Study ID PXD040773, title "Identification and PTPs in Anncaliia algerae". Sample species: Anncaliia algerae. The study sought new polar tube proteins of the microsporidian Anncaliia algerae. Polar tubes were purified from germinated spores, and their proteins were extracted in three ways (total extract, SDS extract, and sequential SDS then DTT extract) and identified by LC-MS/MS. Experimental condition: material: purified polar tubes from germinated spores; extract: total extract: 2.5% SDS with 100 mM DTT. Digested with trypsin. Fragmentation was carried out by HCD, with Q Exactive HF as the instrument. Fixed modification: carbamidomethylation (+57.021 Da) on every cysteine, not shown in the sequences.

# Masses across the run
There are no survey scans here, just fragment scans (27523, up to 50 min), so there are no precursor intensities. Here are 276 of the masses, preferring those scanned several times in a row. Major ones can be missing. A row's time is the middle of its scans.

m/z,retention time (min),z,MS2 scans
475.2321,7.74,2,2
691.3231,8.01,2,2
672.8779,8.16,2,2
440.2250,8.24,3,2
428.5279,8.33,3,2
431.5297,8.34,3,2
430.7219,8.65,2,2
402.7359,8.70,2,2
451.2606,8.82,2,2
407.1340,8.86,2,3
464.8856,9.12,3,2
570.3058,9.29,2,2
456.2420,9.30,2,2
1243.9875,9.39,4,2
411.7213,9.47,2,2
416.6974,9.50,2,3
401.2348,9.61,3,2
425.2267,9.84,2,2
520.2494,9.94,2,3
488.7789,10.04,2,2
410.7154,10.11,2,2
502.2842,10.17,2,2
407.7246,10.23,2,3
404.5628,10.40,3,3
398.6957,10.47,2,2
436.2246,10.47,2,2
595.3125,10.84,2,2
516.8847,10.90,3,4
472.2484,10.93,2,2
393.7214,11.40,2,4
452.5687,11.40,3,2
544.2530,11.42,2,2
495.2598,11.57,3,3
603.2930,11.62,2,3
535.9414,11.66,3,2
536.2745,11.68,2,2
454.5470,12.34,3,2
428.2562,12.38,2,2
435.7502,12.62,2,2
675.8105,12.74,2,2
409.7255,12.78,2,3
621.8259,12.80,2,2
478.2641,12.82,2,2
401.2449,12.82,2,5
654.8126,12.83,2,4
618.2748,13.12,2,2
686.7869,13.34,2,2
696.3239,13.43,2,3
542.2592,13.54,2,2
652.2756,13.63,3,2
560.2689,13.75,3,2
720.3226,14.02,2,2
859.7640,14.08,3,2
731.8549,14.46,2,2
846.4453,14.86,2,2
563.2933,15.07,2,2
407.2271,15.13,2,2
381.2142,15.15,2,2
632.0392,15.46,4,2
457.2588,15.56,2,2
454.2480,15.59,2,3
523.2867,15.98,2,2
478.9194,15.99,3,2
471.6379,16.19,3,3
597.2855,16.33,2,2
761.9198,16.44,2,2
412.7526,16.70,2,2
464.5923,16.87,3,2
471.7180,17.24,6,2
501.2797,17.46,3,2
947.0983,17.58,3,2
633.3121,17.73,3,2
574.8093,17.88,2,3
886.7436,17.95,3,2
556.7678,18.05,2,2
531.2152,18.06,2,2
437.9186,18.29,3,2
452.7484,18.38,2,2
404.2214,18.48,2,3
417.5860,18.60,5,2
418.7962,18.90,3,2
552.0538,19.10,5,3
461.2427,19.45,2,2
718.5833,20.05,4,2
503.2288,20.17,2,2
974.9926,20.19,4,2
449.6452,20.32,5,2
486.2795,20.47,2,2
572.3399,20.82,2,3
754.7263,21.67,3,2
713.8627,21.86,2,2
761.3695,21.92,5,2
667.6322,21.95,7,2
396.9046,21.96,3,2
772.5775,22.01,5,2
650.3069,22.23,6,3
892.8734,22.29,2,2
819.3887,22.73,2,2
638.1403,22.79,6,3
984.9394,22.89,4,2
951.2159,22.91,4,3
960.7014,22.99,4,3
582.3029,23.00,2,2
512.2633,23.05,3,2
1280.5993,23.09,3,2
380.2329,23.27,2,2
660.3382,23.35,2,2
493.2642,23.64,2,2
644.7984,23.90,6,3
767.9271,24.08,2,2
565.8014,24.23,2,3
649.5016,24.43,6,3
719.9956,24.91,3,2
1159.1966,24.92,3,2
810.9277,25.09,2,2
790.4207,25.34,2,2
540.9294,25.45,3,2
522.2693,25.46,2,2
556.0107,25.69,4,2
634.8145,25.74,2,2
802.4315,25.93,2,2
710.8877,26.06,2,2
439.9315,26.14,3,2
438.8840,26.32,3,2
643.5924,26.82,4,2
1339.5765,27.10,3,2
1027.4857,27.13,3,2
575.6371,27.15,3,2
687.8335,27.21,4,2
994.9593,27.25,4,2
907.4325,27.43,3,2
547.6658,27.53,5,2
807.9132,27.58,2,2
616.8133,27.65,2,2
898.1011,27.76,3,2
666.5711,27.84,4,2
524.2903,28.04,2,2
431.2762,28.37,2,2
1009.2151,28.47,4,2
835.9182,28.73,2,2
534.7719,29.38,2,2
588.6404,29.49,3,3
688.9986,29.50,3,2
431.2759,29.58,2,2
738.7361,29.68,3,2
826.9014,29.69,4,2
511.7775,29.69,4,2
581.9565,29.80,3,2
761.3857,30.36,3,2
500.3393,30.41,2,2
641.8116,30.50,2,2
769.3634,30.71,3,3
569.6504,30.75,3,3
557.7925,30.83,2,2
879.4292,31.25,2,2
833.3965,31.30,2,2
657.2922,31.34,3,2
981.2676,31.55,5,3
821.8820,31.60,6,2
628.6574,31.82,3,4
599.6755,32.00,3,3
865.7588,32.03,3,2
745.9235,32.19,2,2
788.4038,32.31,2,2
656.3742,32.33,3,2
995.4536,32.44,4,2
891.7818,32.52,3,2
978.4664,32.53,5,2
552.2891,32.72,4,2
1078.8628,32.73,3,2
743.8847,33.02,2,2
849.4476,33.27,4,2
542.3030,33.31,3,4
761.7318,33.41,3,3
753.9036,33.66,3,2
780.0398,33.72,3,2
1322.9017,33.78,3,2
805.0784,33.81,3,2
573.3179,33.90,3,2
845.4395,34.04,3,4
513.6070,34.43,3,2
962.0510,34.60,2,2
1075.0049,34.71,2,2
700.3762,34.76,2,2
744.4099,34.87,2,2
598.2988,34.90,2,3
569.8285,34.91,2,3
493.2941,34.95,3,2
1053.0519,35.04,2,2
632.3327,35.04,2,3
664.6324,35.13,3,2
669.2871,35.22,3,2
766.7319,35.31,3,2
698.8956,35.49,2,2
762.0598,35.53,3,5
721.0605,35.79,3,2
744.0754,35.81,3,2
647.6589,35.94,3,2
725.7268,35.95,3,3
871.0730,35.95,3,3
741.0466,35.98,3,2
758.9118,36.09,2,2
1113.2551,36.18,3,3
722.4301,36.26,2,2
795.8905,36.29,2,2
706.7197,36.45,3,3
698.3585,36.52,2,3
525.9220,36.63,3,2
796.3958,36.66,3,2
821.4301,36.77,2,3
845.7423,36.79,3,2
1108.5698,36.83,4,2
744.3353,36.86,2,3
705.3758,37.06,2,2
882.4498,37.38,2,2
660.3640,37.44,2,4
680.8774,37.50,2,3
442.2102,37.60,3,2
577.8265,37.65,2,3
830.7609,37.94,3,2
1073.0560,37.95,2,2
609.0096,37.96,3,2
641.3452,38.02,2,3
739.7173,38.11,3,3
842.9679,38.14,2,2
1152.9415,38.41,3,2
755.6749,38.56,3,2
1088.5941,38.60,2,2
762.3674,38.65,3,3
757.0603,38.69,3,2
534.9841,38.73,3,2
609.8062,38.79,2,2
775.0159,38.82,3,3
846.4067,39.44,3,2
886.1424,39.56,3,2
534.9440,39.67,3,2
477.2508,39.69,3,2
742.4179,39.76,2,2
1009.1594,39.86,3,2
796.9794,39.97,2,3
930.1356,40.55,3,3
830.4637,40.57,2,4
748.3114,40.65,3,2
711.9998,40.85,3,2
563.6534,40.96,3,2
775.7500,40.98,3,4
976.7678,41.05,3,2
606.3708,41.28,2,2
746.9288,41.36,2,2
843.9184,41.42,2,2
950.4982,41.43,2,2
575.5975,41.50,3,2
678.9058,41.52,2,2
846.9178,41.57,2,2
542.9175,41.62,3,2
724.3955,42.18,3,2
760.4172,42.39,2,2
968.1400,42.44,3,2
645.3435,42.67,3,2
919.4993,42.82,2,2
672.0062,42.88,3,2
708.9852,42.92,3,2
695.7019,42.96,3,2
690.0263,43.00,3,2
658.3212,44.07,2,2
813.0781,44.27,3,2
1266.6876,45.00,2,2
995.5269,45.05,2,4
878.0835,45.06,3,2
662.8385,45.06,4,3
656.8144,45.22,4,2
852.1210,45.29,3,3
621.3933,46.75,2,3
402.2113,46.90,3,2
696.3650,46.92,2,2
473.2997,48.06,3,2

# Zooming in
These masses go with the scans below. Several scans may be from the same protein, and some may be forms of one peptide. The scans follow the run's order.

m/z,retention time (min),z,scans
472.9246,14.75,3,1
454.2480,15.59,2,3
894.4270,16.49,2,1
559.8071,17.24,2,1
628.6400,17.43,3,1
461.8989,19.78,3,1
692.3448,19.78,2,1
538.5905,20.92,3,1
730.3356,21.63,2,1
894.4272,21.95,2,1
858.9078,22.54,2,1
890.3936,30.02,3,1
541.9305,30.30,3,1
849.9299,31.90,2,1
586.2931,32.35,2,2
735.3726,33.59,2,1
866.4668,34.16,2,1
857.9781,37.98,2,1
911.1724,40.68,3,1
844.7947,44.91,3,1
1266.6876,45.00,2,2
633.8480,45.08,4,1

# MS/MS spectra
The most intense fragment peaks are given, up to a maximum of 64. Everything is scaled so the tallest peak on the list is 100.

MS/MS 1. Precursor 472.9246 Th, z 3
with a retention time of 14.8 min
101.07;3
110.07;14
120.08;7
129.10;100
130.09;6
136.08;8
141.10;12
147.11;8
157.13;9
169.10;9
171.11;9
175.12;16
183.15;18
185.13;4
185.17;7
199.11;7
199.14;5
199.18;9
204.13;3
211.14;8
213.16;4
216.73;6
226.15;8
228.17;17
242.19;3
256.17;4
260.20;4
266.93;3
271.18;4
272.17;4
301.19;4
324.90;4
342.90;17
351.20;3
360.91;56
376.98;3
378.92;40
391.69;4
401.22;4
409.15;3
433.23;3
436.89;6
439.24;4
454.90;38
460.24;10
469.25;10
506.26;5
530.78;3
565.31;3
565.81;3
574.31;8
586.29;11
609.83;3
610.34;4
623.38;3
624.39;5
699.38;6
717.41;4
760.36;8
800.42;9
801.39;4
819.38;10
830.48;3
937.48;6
Peak assignments:
175.12: y1
401.22: y3
586.29: y5
699.38: y6
800.42: y7
937.48: y8
469.25: y8++
574.31: y10++
609.83: y11++
439.24: y12+++
199.11: b2
460.24: y8-H2O++
565.31: y10-H2O++
565.81: y10-NH3++
171.11: a2
110.07: immonium H
Proposed sequence: TPAPIHTINAPER - 99%
Source protein: Uncharacterized protein (H312_01062, A0A059F3B1)

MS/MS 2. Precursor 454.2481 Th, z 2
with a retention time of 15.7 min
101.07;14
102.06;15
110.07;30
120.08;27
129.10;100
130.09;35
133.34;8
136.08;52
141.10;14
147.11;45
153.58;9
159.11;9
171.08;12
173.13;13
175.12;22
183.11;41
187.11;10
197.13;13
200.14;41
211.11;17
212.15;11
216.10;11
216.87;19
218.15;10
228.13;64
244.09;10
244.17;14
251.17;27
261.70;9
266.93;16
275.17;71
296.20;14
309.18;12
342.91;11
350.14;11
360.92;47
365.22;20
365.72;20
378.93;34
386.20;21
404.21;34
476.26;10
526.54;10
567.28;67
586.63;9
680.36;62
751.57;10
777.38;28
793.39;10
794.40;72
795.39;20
Peak assignments:
147.11: y1
218.15: y2
275.17: y3
404.21: y4
567.28: y5
680.36: y6
794.40: y7
228.13: b2
129.10: y1-H2O
130.09: y1-NH3
386.20: y4-H2O
777.38: y7-NH3
211.11: b2-NH3
200.14: a2
350.14: YEG internal
102.06: immonium E
136.08: immonium Y
Proposed sequence: INIYEGAK - 99%
Source protein: GOLD domain-containing protein (H312_00606, A0A059F3V6)

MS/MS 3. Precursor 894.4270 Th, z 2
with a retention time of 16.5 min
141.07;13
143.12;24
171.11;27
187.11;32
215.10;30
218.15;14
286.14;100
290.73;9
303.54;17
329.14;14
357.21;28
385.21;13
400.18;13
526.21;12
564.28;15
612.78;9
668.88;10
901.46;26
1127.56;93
Peak assignments:
218.15: y2
171.11: b2
286.14: b3
385.21: b4
143.12: a2
357.21: a4
329.14: DVN internal
Proposed sequence: AVDVNPECTEIAAEAKA - 85%; alternatively other - 15%
Source protein: Uncharacterized protein (H312_03514, A0A059EW76)

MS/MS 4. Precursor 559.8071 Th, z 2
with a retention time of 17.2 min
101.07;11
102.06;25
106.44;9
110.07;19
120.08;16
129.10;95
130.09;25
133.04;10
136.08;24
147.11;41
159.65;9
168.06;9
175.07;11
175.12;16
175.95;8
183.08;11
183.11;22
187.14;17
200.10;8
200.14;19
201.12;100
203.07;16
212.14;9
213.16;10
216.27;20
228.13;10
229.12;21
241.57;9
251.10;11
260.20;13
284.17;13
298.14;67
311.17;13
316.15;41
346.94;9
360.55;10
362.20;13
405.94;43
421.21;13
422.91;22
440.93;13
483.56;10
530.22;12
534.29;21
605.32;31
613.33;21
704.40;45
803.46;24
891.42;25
Peak assignments:
147.11: y1
362.20: y3
534.29: y5
605.32: y6
704.40: y7
803.46: y8
203.07: b2
316.15: b3
129.10: y1-H2O
130.09: y1-NH3
298.14: b3-H2O
175.07: a2
Proposed sequence: DSLVVATATNK - 99%
Source protein: Uncharacterized protein (H312_01062, A0A059F3B1)

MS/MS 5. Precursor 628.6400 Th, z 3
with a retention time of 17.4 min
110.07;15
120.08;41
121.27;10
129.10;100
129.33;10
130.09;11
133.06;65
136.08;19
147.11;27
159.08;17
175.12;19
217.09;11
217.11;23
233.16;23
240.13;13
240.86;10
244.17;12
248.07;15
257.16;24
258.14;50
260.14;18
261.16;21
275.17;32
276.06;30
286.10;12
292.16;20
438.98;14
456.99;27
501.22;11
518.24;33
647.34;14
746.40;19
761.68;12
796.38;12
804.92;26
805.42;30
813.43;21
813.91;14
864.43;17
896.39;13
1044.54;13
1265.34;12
Peak assignments:
147.11: y1
275.17: y2
647.34: y5
746.40: y6
804.92: y13++
276.06: b2
896.39: b7
129.10: y1-H2O
130.09: y1-NH3
257.16: y2-H2O
258.14: y2-NH3
796.38: b13-H2O++
248.07: a2
136.08: immonium Y
805.42: y13++ iso1
Proposed sequence: DCTEYKVELVKEDQK - 90%
Source protein: Uncharacterized protein (H312_03514, A0A059EW76)

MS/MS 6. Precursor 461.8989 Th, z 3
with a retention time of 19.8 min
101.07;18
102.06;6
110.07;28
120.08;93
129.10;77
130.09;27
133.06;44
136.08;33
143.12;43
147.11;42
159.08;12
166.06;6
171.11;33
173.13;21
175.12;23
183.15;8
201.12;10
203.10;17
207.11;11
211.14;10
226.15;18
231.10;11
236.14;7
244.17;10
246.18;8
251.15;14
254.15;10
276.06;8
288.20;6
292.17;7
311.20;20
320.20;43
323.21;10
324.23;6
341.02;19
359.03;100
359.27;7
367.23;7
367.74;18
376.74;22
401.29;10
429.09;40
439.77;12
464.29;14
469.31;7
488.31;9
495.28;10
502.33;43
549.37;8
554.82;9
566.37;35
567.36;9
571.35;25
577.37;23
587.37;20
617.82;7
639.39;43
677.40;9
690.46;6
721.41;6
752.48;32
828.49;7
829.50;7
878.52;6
Relative to scan 5, the neutral mass is about 500.22 Da lighter. Recurring here: scan 5's b2 and y1. Shifted by that mass, divided by the ion's charge: that scan's y6 to 246.18 (y2 here), y13++ to 554.82 (y9++ here).
Peak assignments:
147.11: y1
246.18: y2
359.27: y3
488.31: y4
587.37: y5
878.52: y7
439.77: y7++
554.82: y9++
276.06: b2
129.10: y1-H2O
130.09: y1-NH3
495.28: y8-H2O++
102.06: immonium E
136.08: immonium Y
Proposed sequence: DCTEYKVELVK - 90%
Source protein: Uncharacterized protein (H312_03514, A0A059EW76)

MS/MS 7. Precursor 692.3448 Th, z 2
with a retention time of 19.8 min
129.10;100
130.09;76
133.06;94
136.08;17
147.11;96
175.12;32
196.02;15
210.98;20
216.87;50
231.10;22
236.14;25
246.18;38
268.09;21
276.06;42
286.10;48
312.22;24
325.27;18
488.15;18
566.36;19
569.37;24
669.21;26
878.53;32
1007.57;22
Same neutral mass as scan 6, at another charge and at about the same time. The peaks in common include that scan's b2, y1, y2 and y7.
Peak assignments:
147.11: y1
246.18: y2
878.53: y7
1007.57: y8
276.06: b2
669.21: b5
129.10: y1-H2O
130.09: y1-NH3
569.37: y5-H2O
488.15: b4-H2O
231.10: TE internal
136.08: immonium Y
Proposed sequence: DCTEYKVELVK - 99%
Source protein: Uncharacterized protein (H312_03514, A0A059EW76)

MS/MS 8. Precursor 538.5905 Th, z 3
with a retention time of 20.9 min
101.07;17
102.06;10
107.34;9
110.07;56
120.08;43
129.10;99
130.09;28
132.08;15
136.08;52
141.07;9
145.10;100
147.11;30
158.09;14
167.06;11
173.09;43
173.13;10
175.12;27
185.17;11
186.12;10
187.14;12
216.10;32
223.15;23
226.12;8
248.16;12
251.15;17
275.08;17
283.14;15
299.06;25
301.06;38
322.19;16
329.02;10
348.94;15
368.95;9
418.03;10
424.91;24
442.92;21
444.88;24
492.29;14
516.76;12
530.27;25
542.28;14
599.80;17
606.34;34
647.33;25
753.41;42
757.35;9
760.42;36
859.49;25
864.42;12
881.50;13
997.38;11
Peak assignments:
175.12: y1
322.19: y2
492.29: y4
606.34: y5
753.41: y6
881.50: y7
542.28: y9++
599.80: y10++
173.09: b2
158.09: y1-NH3
145.10: a2
102.06: immonium E
120.08: immonium F
Proposed sequence: TANEDSDKFNAVFR - 99%
Source protein: GOLD domain-containing protein (H312_00606, A0A059F3V6)

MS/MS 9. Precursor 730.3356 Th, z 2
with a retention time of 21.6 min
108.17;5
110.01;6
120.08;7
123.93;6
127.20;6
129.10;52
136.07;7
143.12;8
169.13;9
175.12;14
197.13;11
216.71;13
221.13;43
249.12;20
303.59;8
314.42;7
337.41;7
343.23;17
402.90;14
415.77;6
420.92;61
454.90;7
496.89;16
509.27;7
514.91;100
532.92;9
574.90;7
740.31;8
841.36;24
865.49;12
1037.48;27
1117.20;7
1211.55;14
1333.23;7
Peak assignments:
175.12: y1
740.31: y6
841.36: y7
1037.48: y9
1211.55: y11
249.12: b2
221.13: a2
120.08: immonium F
Proposed sequence: TFSSPVTCGSFNR - 90%
Source protein: Uncharacterized protein (H312_01062, A0A059F3B1)

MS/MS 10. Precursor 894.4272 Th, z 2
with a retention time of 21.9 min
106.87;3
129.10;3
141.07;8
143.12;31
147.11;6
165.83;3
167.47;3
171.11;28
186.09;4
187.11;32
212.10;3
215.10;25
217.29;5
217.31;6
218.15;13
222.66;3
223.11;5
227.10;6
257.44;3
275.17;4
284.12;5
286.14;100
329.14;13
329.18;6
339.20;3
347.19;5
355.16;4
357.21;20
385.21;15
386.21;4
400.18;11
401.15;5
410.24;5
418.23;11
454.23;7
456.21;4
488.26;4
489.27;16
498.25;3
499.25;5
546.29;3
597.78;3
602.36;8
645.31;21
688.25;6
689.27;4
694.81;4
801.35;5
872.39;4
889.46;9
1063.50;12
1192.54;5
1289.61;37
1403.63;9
Same precursor as scan 3, but 5 min later. Shared peaks include scan 3's b2, b3, b4 and y2.
Peak assignments:
218.15: y2
418.23: y4
489.27: y5
1063.50: y10
1192.54: y11
1289.61: y12
645.31: y12++
1403.63: y13
171.11: b2
286.14: b3
385.21: b4
499.25: b5
143.12: a2
357.21: a4
187.11: VD-CO internal
212.10: NP internal
215.10: VD internal
227.10: PE internal
329.14: DVN internal
329.18: EAK internal
Proposed sequence: AVDVNPECTEIAAEAKA - 95%
Source protein: Uncharacterized protein (H312_03514, A0A059EW76)

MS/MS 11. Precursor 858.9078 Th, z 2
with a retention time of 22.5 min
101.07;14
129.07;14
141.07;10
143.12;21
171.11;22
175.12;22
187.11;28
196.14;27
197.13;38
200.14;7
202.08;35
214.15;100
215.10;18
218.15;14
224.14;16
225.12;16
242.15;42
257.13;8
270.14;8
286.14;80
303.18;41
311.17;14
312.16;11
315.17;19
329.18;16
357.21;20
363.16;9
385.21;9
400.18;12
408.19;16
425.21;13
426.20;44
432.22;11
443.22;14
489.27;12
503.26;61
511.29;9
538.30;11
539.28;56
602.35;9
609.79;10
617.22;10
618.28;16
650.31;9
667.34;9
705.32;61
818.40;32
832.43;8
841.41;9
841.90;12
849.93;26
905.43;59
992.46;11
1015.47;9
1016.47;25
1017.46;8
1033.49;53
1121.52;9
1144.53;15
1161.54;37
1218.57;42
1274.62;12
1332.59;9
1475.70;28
Against scan 3, the neutral mass is about 71.04 Da lighter. Recurring here: scan 3's b2, b3 and b4.
Peak assignments:
218.15: y2
489.27: y5
602.35: y6
992.46: y9
1218.57: y11
609.79: y11++
171.11: b2
286.14: b3
385.21: b4
200.14: y2-H2O
329.18: y3-H2O
143.12: a2
357.21: a4
Proposed sequence: AVDVNPECTEIAAEAK - 99%
Source protein: Uncharacterized protein (H312_03514, A0A059EW76)

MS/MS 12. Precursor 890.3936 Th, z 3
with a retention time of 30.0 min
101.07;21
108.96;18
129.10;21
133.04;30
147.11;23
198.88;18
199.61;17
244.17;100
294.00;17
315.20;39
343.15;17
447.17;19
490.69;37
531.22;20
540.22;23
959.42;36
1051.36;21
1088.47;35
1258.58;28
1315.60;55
Peak assignments:
147.11: y1
244.17: y2
315.20: y3
959.42: y8
1088.47: y9
1258.58: y11
1315.60: y12
447.17: b5
129.10: y1-H2O
101.07: immonium Q
133.04: immonium C(cam)
Proposed sequence: TCGAGYTAECVAIGGLEEQEEEAPK - 90%
Source protein: Uncharacterized protein (H312_03514, A0A059EW76)

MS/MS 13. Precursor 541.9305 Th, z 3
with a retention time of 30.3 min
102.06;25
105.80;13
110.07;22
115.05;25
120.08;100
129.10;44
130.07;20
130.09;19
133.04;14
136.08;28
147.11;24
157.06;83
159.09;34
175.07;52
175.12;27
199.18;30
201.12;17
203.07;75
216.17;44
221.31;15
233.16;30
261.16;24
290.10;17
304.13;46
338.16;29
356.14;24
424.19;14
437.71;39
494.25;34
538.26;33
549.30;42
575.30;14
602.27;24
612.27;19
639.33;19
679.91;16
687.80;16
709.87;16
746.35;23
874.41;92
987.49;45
Peak assignments:
175.12: y1
538.26: y4
338.16: y5++
746.35: y6
874.41: y8
437.71: y8++
987.49: y9
494.25: y9++
203.07: b2
290.10: b3
175.07: a2
233.16: FL-CO internal
261.16: FL internal
102.06: immonium E
110.07: immonium H
120.08: immonium F
Proposed sequence: SDSSFLLGAAHEFSR - 99%
Source protein: Nop domain-containing protein (H312_00104, A0A059F638)

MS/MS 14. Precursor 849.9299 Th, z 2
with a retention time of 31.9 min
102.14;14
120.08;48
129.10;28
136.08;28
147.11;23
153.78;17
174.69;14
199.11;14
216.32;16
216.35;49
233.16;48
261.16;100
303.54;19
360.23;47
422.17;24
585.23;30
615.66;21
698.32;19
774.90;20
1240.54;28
Peak assignments:
147.11: y1
422.17: y3
585.23: y4
698.32: y5
261.16: b2
360.23: b3
129.10: y1-H2O
233.16: a2
120.08: immonium F
136.08: immonium Y
Proposed sequence: FLVVNNVQSLYCDK - 90%
Source protein: Nop domain-containing protein (H312_00104, A0A059F638)

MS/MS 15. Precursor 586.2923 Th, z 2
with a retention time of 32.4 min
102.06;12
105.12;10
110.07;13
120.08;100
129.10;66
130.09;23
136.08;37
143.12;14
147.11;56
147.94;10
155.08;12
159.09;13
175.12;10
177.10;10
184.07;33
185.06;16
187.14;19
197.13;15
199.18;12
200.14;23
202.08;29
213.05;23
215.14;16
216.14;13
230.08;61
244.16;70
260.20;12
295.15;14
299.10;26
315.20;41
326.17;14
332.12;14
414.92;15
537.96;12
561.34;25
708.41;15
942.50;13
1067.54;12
Peak assignments:
147.11: y1
244.16: y2
315.20: y3
561.34: y5
708.41: y6
942.50: y8
230.08: b2
129.10: y1-H2O
130.09: y1-NH3
213.05: b2-NH3
299.10: b3-H2O
202.08: a2
295.15: FF internal
120.08: immonium F
Proposed sequence: NDSFFFVAPK - 99%
Source protein: GOLD domain-containing protein (H312_00606, A0A059F3V6)

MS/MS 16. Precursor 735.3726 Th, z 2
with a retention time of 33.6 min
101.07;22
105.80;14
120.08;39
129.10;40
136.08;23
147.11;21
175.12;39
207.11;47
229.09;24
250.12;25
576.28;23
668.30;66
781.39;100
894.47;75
Peak assignments:
175.12: y1
668.30: y6
781.39: y7
894.47: y8
576.28: b5
207.11: a2
229.09: NN internal
120.08: immonium F
Proposed sequence: SFNNLIISGSFDR - 90%
Source protein: Uncharacterized protein (H312_01062, A0A059F3B1)

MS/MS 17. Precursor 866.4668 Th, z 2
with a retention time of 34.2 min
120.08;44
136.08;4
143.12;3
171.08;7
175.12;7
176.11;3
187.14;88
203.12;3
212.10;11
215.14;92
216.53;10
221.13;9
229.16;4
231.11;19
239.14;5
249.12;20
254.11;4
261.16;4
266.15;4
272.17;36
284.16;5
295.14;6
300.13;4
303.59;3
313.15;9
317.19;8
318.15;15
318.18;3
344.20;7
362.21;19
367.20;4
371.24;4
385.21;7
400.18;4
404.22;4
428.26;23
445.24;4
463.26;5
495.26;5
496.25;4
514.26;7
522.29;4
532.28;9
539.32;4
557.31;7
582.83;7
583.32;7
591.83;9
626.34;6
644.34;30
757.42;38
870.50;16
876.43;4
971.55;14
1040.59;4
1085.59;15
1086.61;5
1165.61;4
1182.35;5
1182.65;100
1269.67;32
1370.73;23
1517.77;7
Peak assignments:
175.12: y1
272.17: y2
371.24: y3
428.26: y4
557.31: y5
644.34: y6
757.42: y7
870.50: y8
971.55: y9
1085.59: y10
1182.65: y11
591.83: y11++
1269.67: y12
1370.73: y13
215.14: b2
362.21: b3
463.26: b4
1165.61: y11-NH3
582.83: y11-H2O++
583.32: y11-NH3++
626.34: y12-H2O++
344.20: b3-H2O
445.24: b4-H2O
532.28: b5-H2O
187.14: a2
212.10: PN internal
221.13: FT-CO internal
231.11: FT-H2O internal
249.12: FT internal
261.16: LF internal
295.14: PNT-H2O internal
313.15: PNT internal
400.18: TSPN internal
539.32: PNTIL internal
120.08: immonium F
Proposed sequence: TLFTSPNTILSEGVPR - 99%
Source protein: Uncharacterized protein (H312_03514, A0A059EW76)

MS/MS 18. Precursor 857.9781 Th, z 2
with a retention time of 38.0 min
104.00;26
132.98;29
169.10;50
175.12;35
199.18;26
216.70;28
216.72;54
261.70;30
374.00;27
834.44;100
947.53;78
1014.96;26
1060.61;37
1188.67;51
Peak assignments:
175.12: y1
834.44: y8
947.53: y9
1060.61: y10
1188.67: y11
169.10: b2
Proposed sequence: APASTVQLLGAEAALFR - 90%
Source protein: Nop domain-containing protein (H312_00104, A0A059F638)

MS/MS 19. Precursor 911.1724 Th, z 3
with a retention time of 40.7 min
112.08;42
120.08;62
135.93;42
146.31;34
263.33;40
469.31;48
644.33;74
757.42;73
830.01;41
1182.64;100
Relative to scan 17, the neutral mass is about 999.58 Da heavier. The peaks in common include that scan's y6, y7 and y11.
Peak assignments:
644.33: y6
757.42: y7
1182.64: y11
469.31: b5
120.08: b3-H2O++
Proposed sequence: AKGLVPVSTFTLFTSPNTILSEGVPR - 60%; alternatively other - 40%
Source protein: Uncharacterized protein (H312_03514, A0A059EW76), if the peptide is right

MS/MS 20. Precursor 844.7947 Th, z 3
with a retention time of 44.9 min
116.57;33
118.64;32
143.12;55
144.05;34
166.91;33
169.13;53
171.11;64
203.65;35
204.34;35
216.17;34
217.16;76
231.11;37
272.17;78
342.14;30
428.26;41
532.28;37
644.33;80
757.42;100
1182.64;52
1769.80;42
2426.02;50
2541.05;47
Compared with scan 17, the neutral mass is about 800.44 Da heavier. Recurring here: scan 17's y2, y4, y6, y7 and y11.
Peak assignments:
272.17: y2
428.26: y4
644.33: y6
757.42: y7
1182.64: y11
171.11: b2
143.12: a2
532.28: PVSTF internal
Proposed sequence: GLVPVSTFTLFTSPNTILSEGVPR - 90%
Source protein: Uncharacterized protein (H312_03514, A0A059EW76)

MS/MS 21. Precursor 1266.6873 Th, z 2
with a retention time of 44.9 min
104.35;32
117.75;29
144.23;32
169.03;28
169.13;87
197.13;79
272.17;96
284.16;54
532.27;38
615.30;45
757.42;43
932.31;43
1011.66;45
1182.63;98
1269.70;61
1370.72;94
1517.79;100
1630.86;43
Same neutral mass as scan 20, at another charge and at about the same time. The peaks in common include scan 20's y2, y7 and y11.
Peak assignments:
272.17: y2
757.42: y7
1182.63: y11
1370.72: y13
1517.79: y14
1630.86: y15
169.13: VP-CO internal
197.13: VP internal
284.16: PVS internal
532.27: PVSTF internal
Proposed sequence: GLVPVSTFTLFTSPNTILSEGVPR - 90%
Source protein: Uncharacterized protein (H312_03514, A0A059EW76)

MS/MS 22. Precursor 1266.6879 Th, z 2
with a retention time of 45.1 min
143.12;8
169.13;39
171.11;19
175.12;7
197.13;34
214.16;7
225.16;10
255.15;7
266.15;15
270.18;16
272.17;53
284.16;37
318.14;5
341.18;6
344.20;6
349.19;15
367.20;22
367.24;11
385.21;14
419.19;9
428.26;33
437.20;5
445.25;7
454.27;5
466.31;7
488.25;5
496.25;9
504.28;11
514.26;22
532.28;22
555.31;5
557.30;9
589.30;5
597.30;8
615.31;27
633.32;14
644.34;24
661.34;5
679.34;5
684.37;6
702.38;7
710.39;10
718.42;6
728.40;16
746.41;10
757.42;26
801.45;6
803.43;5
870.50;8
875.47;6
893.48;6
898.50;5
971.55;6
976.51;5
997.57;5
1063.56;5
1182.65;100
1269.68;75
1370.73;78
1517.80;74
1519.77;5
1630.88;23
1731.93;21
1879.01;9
Same neutral mass as scan 20, at another charge and at about the same time. Recurring here: that scan's b2, y2, y4, y6, y7 and y11.
Peak assignments:
175.12: y1
272.17: y2
428.26: y4
557.30: y5
644.34: y6
757.42: y7
870.50: y8
971.55: y9
1182.65: y11
1269.68: y12
1370.73: y13
1517.80: y14
1630.88: y15
1731.93: y16
1879.01: y17
171.11: b2
270.18: b3
367.24: b4
466.31: b5
801.45: b8
255.15: y2-NH3
997.57: b10-H2O
143.12: a2
169.13: VP-CO internal
197.13: VP internal
266.15: PVS-H2O internal
284.16: PVS internal
385.21: PVST internal
437.20: STFT internal
532.28: PVSTF internal
633.32: PVSTFT internal
Proposed sequence: GLVPVSTFTLFTSPNTILSEGVPR - 99%
Source protein: Uncharacterized protein (H312_03514, A0A059EW76)

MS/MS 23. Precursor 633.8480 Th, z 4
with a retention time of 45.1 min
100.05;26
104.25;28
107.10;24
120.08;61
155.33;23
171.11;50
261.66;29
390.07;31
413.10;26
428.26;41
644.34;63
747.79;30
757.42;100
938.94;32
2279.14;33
Same neutral mass as scan 20, at another charge and at about the same time. Recurring here: that scan's b2, y4, y6 and y7.
Peak assignments:
428.26: y4
644.34: y6
757.42: y7
171.11: b2
120.08: immonium F
Proposed sequence: GLVPVSTFTLFTSPNTILSEGVPR - 60%; alternatively other - 40%
Source protein: Uncharacterized protein (H312_03514, A0A059EW76), if the peptide is right

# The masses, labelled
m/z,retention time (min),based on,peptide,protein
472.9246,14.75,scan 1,TPAPIHTINAPER,Uncharacterized protein (A0A059F3B1)
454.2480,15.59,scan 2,INIYEGAK,GOLD domain-containing protein (A0A059F3V6)
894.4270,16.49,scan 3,AVDVNPECTEIAAEAKA,Uncharacterized protein (A0A059EW76)
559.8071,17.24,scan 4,DSLVVATATNK,Uncharacterized protein (A0A059F3B1)
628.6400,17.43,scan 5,DCTEYKVELVKEDQK,Uncharacterized protein (A0A059EW76)
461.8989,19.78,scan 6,DCTEYKVELVK,Uncharacterized protein (A0A059EW76)
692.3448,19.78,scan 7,DCTEYKVELVK,Uncharacterized protein (A0A059EW76)
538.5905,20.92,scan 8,TANEDSDKFNAVFR,GOLD domain-containing protein (A0A059F3V6)
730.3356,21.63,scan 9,TFSSPVTCGSFNR,Uncharacterized protein (A0A059F3B1)
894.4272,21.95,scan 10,AVDVNPECTEIAAEAKA,Uncharacterized protein (A0A059EW76)
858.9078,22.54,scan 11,AVDVNPECTEIAAEAK,Uncharacterized protein (A0A059EW76)
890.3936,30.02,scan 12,TCGAGYTAECVAIGGLEEQEEEAPK,Uncharacterized protein (A0A059EW76)
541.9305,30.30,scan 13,SDSSFLLGAAHEFSR,Nop domain-containing protein (A0A059F638)
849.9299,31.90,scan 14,FLVVNNVQSLYCDK,Nop domain-containing protein (A0A059F638)
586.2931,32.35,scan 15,NDSFFFVAPK,GOLD domain-containing protein (A0A059F3V6)
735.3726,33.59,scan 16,SFNNLIISGSFDR,Uncharacterized protein (A0A059F3B1)
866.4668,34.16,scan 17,TLFTSPNTILSEGVPR,Uncharacterized protein (A0A059EW76)
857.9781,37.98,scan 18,APASTVQLLGAEAALFR,Nop domain-containing protein (A0A059F638)
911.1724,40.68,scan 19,AKGLVPVSTFTLFTSPNTILSEGVPR (uncertain),"Uncharacterized protein (A0A059EW76), if the peptide is right"
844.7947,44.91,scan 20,GLVPVSTFTLFTSPNTILSEGVPR,Uncharacterized protein (A0A059EW76)
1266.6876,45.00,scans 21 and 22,GLVPVSTFTLFTSPNTILSEGVPR,Uncharacterized protein (A0A059EW76)
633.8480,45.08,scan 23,GLVPVSTFTLFTSPNTILSEGVPR (uncertain),"Uncharacterized protein (A0A059EW76), if the peptide is right"

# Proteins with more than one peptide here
- Scans 1, 4, 9 and 16: 4 peptides of Uncharacterized protein (H312_01062, A0A059F3B1). These scans cover residues 105-117, 126-138, 147-157 and 262-274 of its 309 residues.
- Scans 2, 8 and 15: 3 peptides of GOLD domain-containing protein (H312_00606, A0A059F3V6). These scans cover residues 50-63, 84-93 and 113-120 of its 209 residues.
- Scans 3, 5, 6, 7, 10, 11, 12, 17, 20, 21 and 22: 7 peptides of Uncharacterized protein (H312_03514, A0A059EW76). These scans cover residues 63-119 and 121-144 of its 266 residues. Scans 19 and 23 may belong here too.
- Scans 13, 14 and 18: 3 peptides of Nop domain-containing protein (H312_00104, A0A059F638). These scans cover residues 73-86, 119-133 and 306-322 of its 409 residues.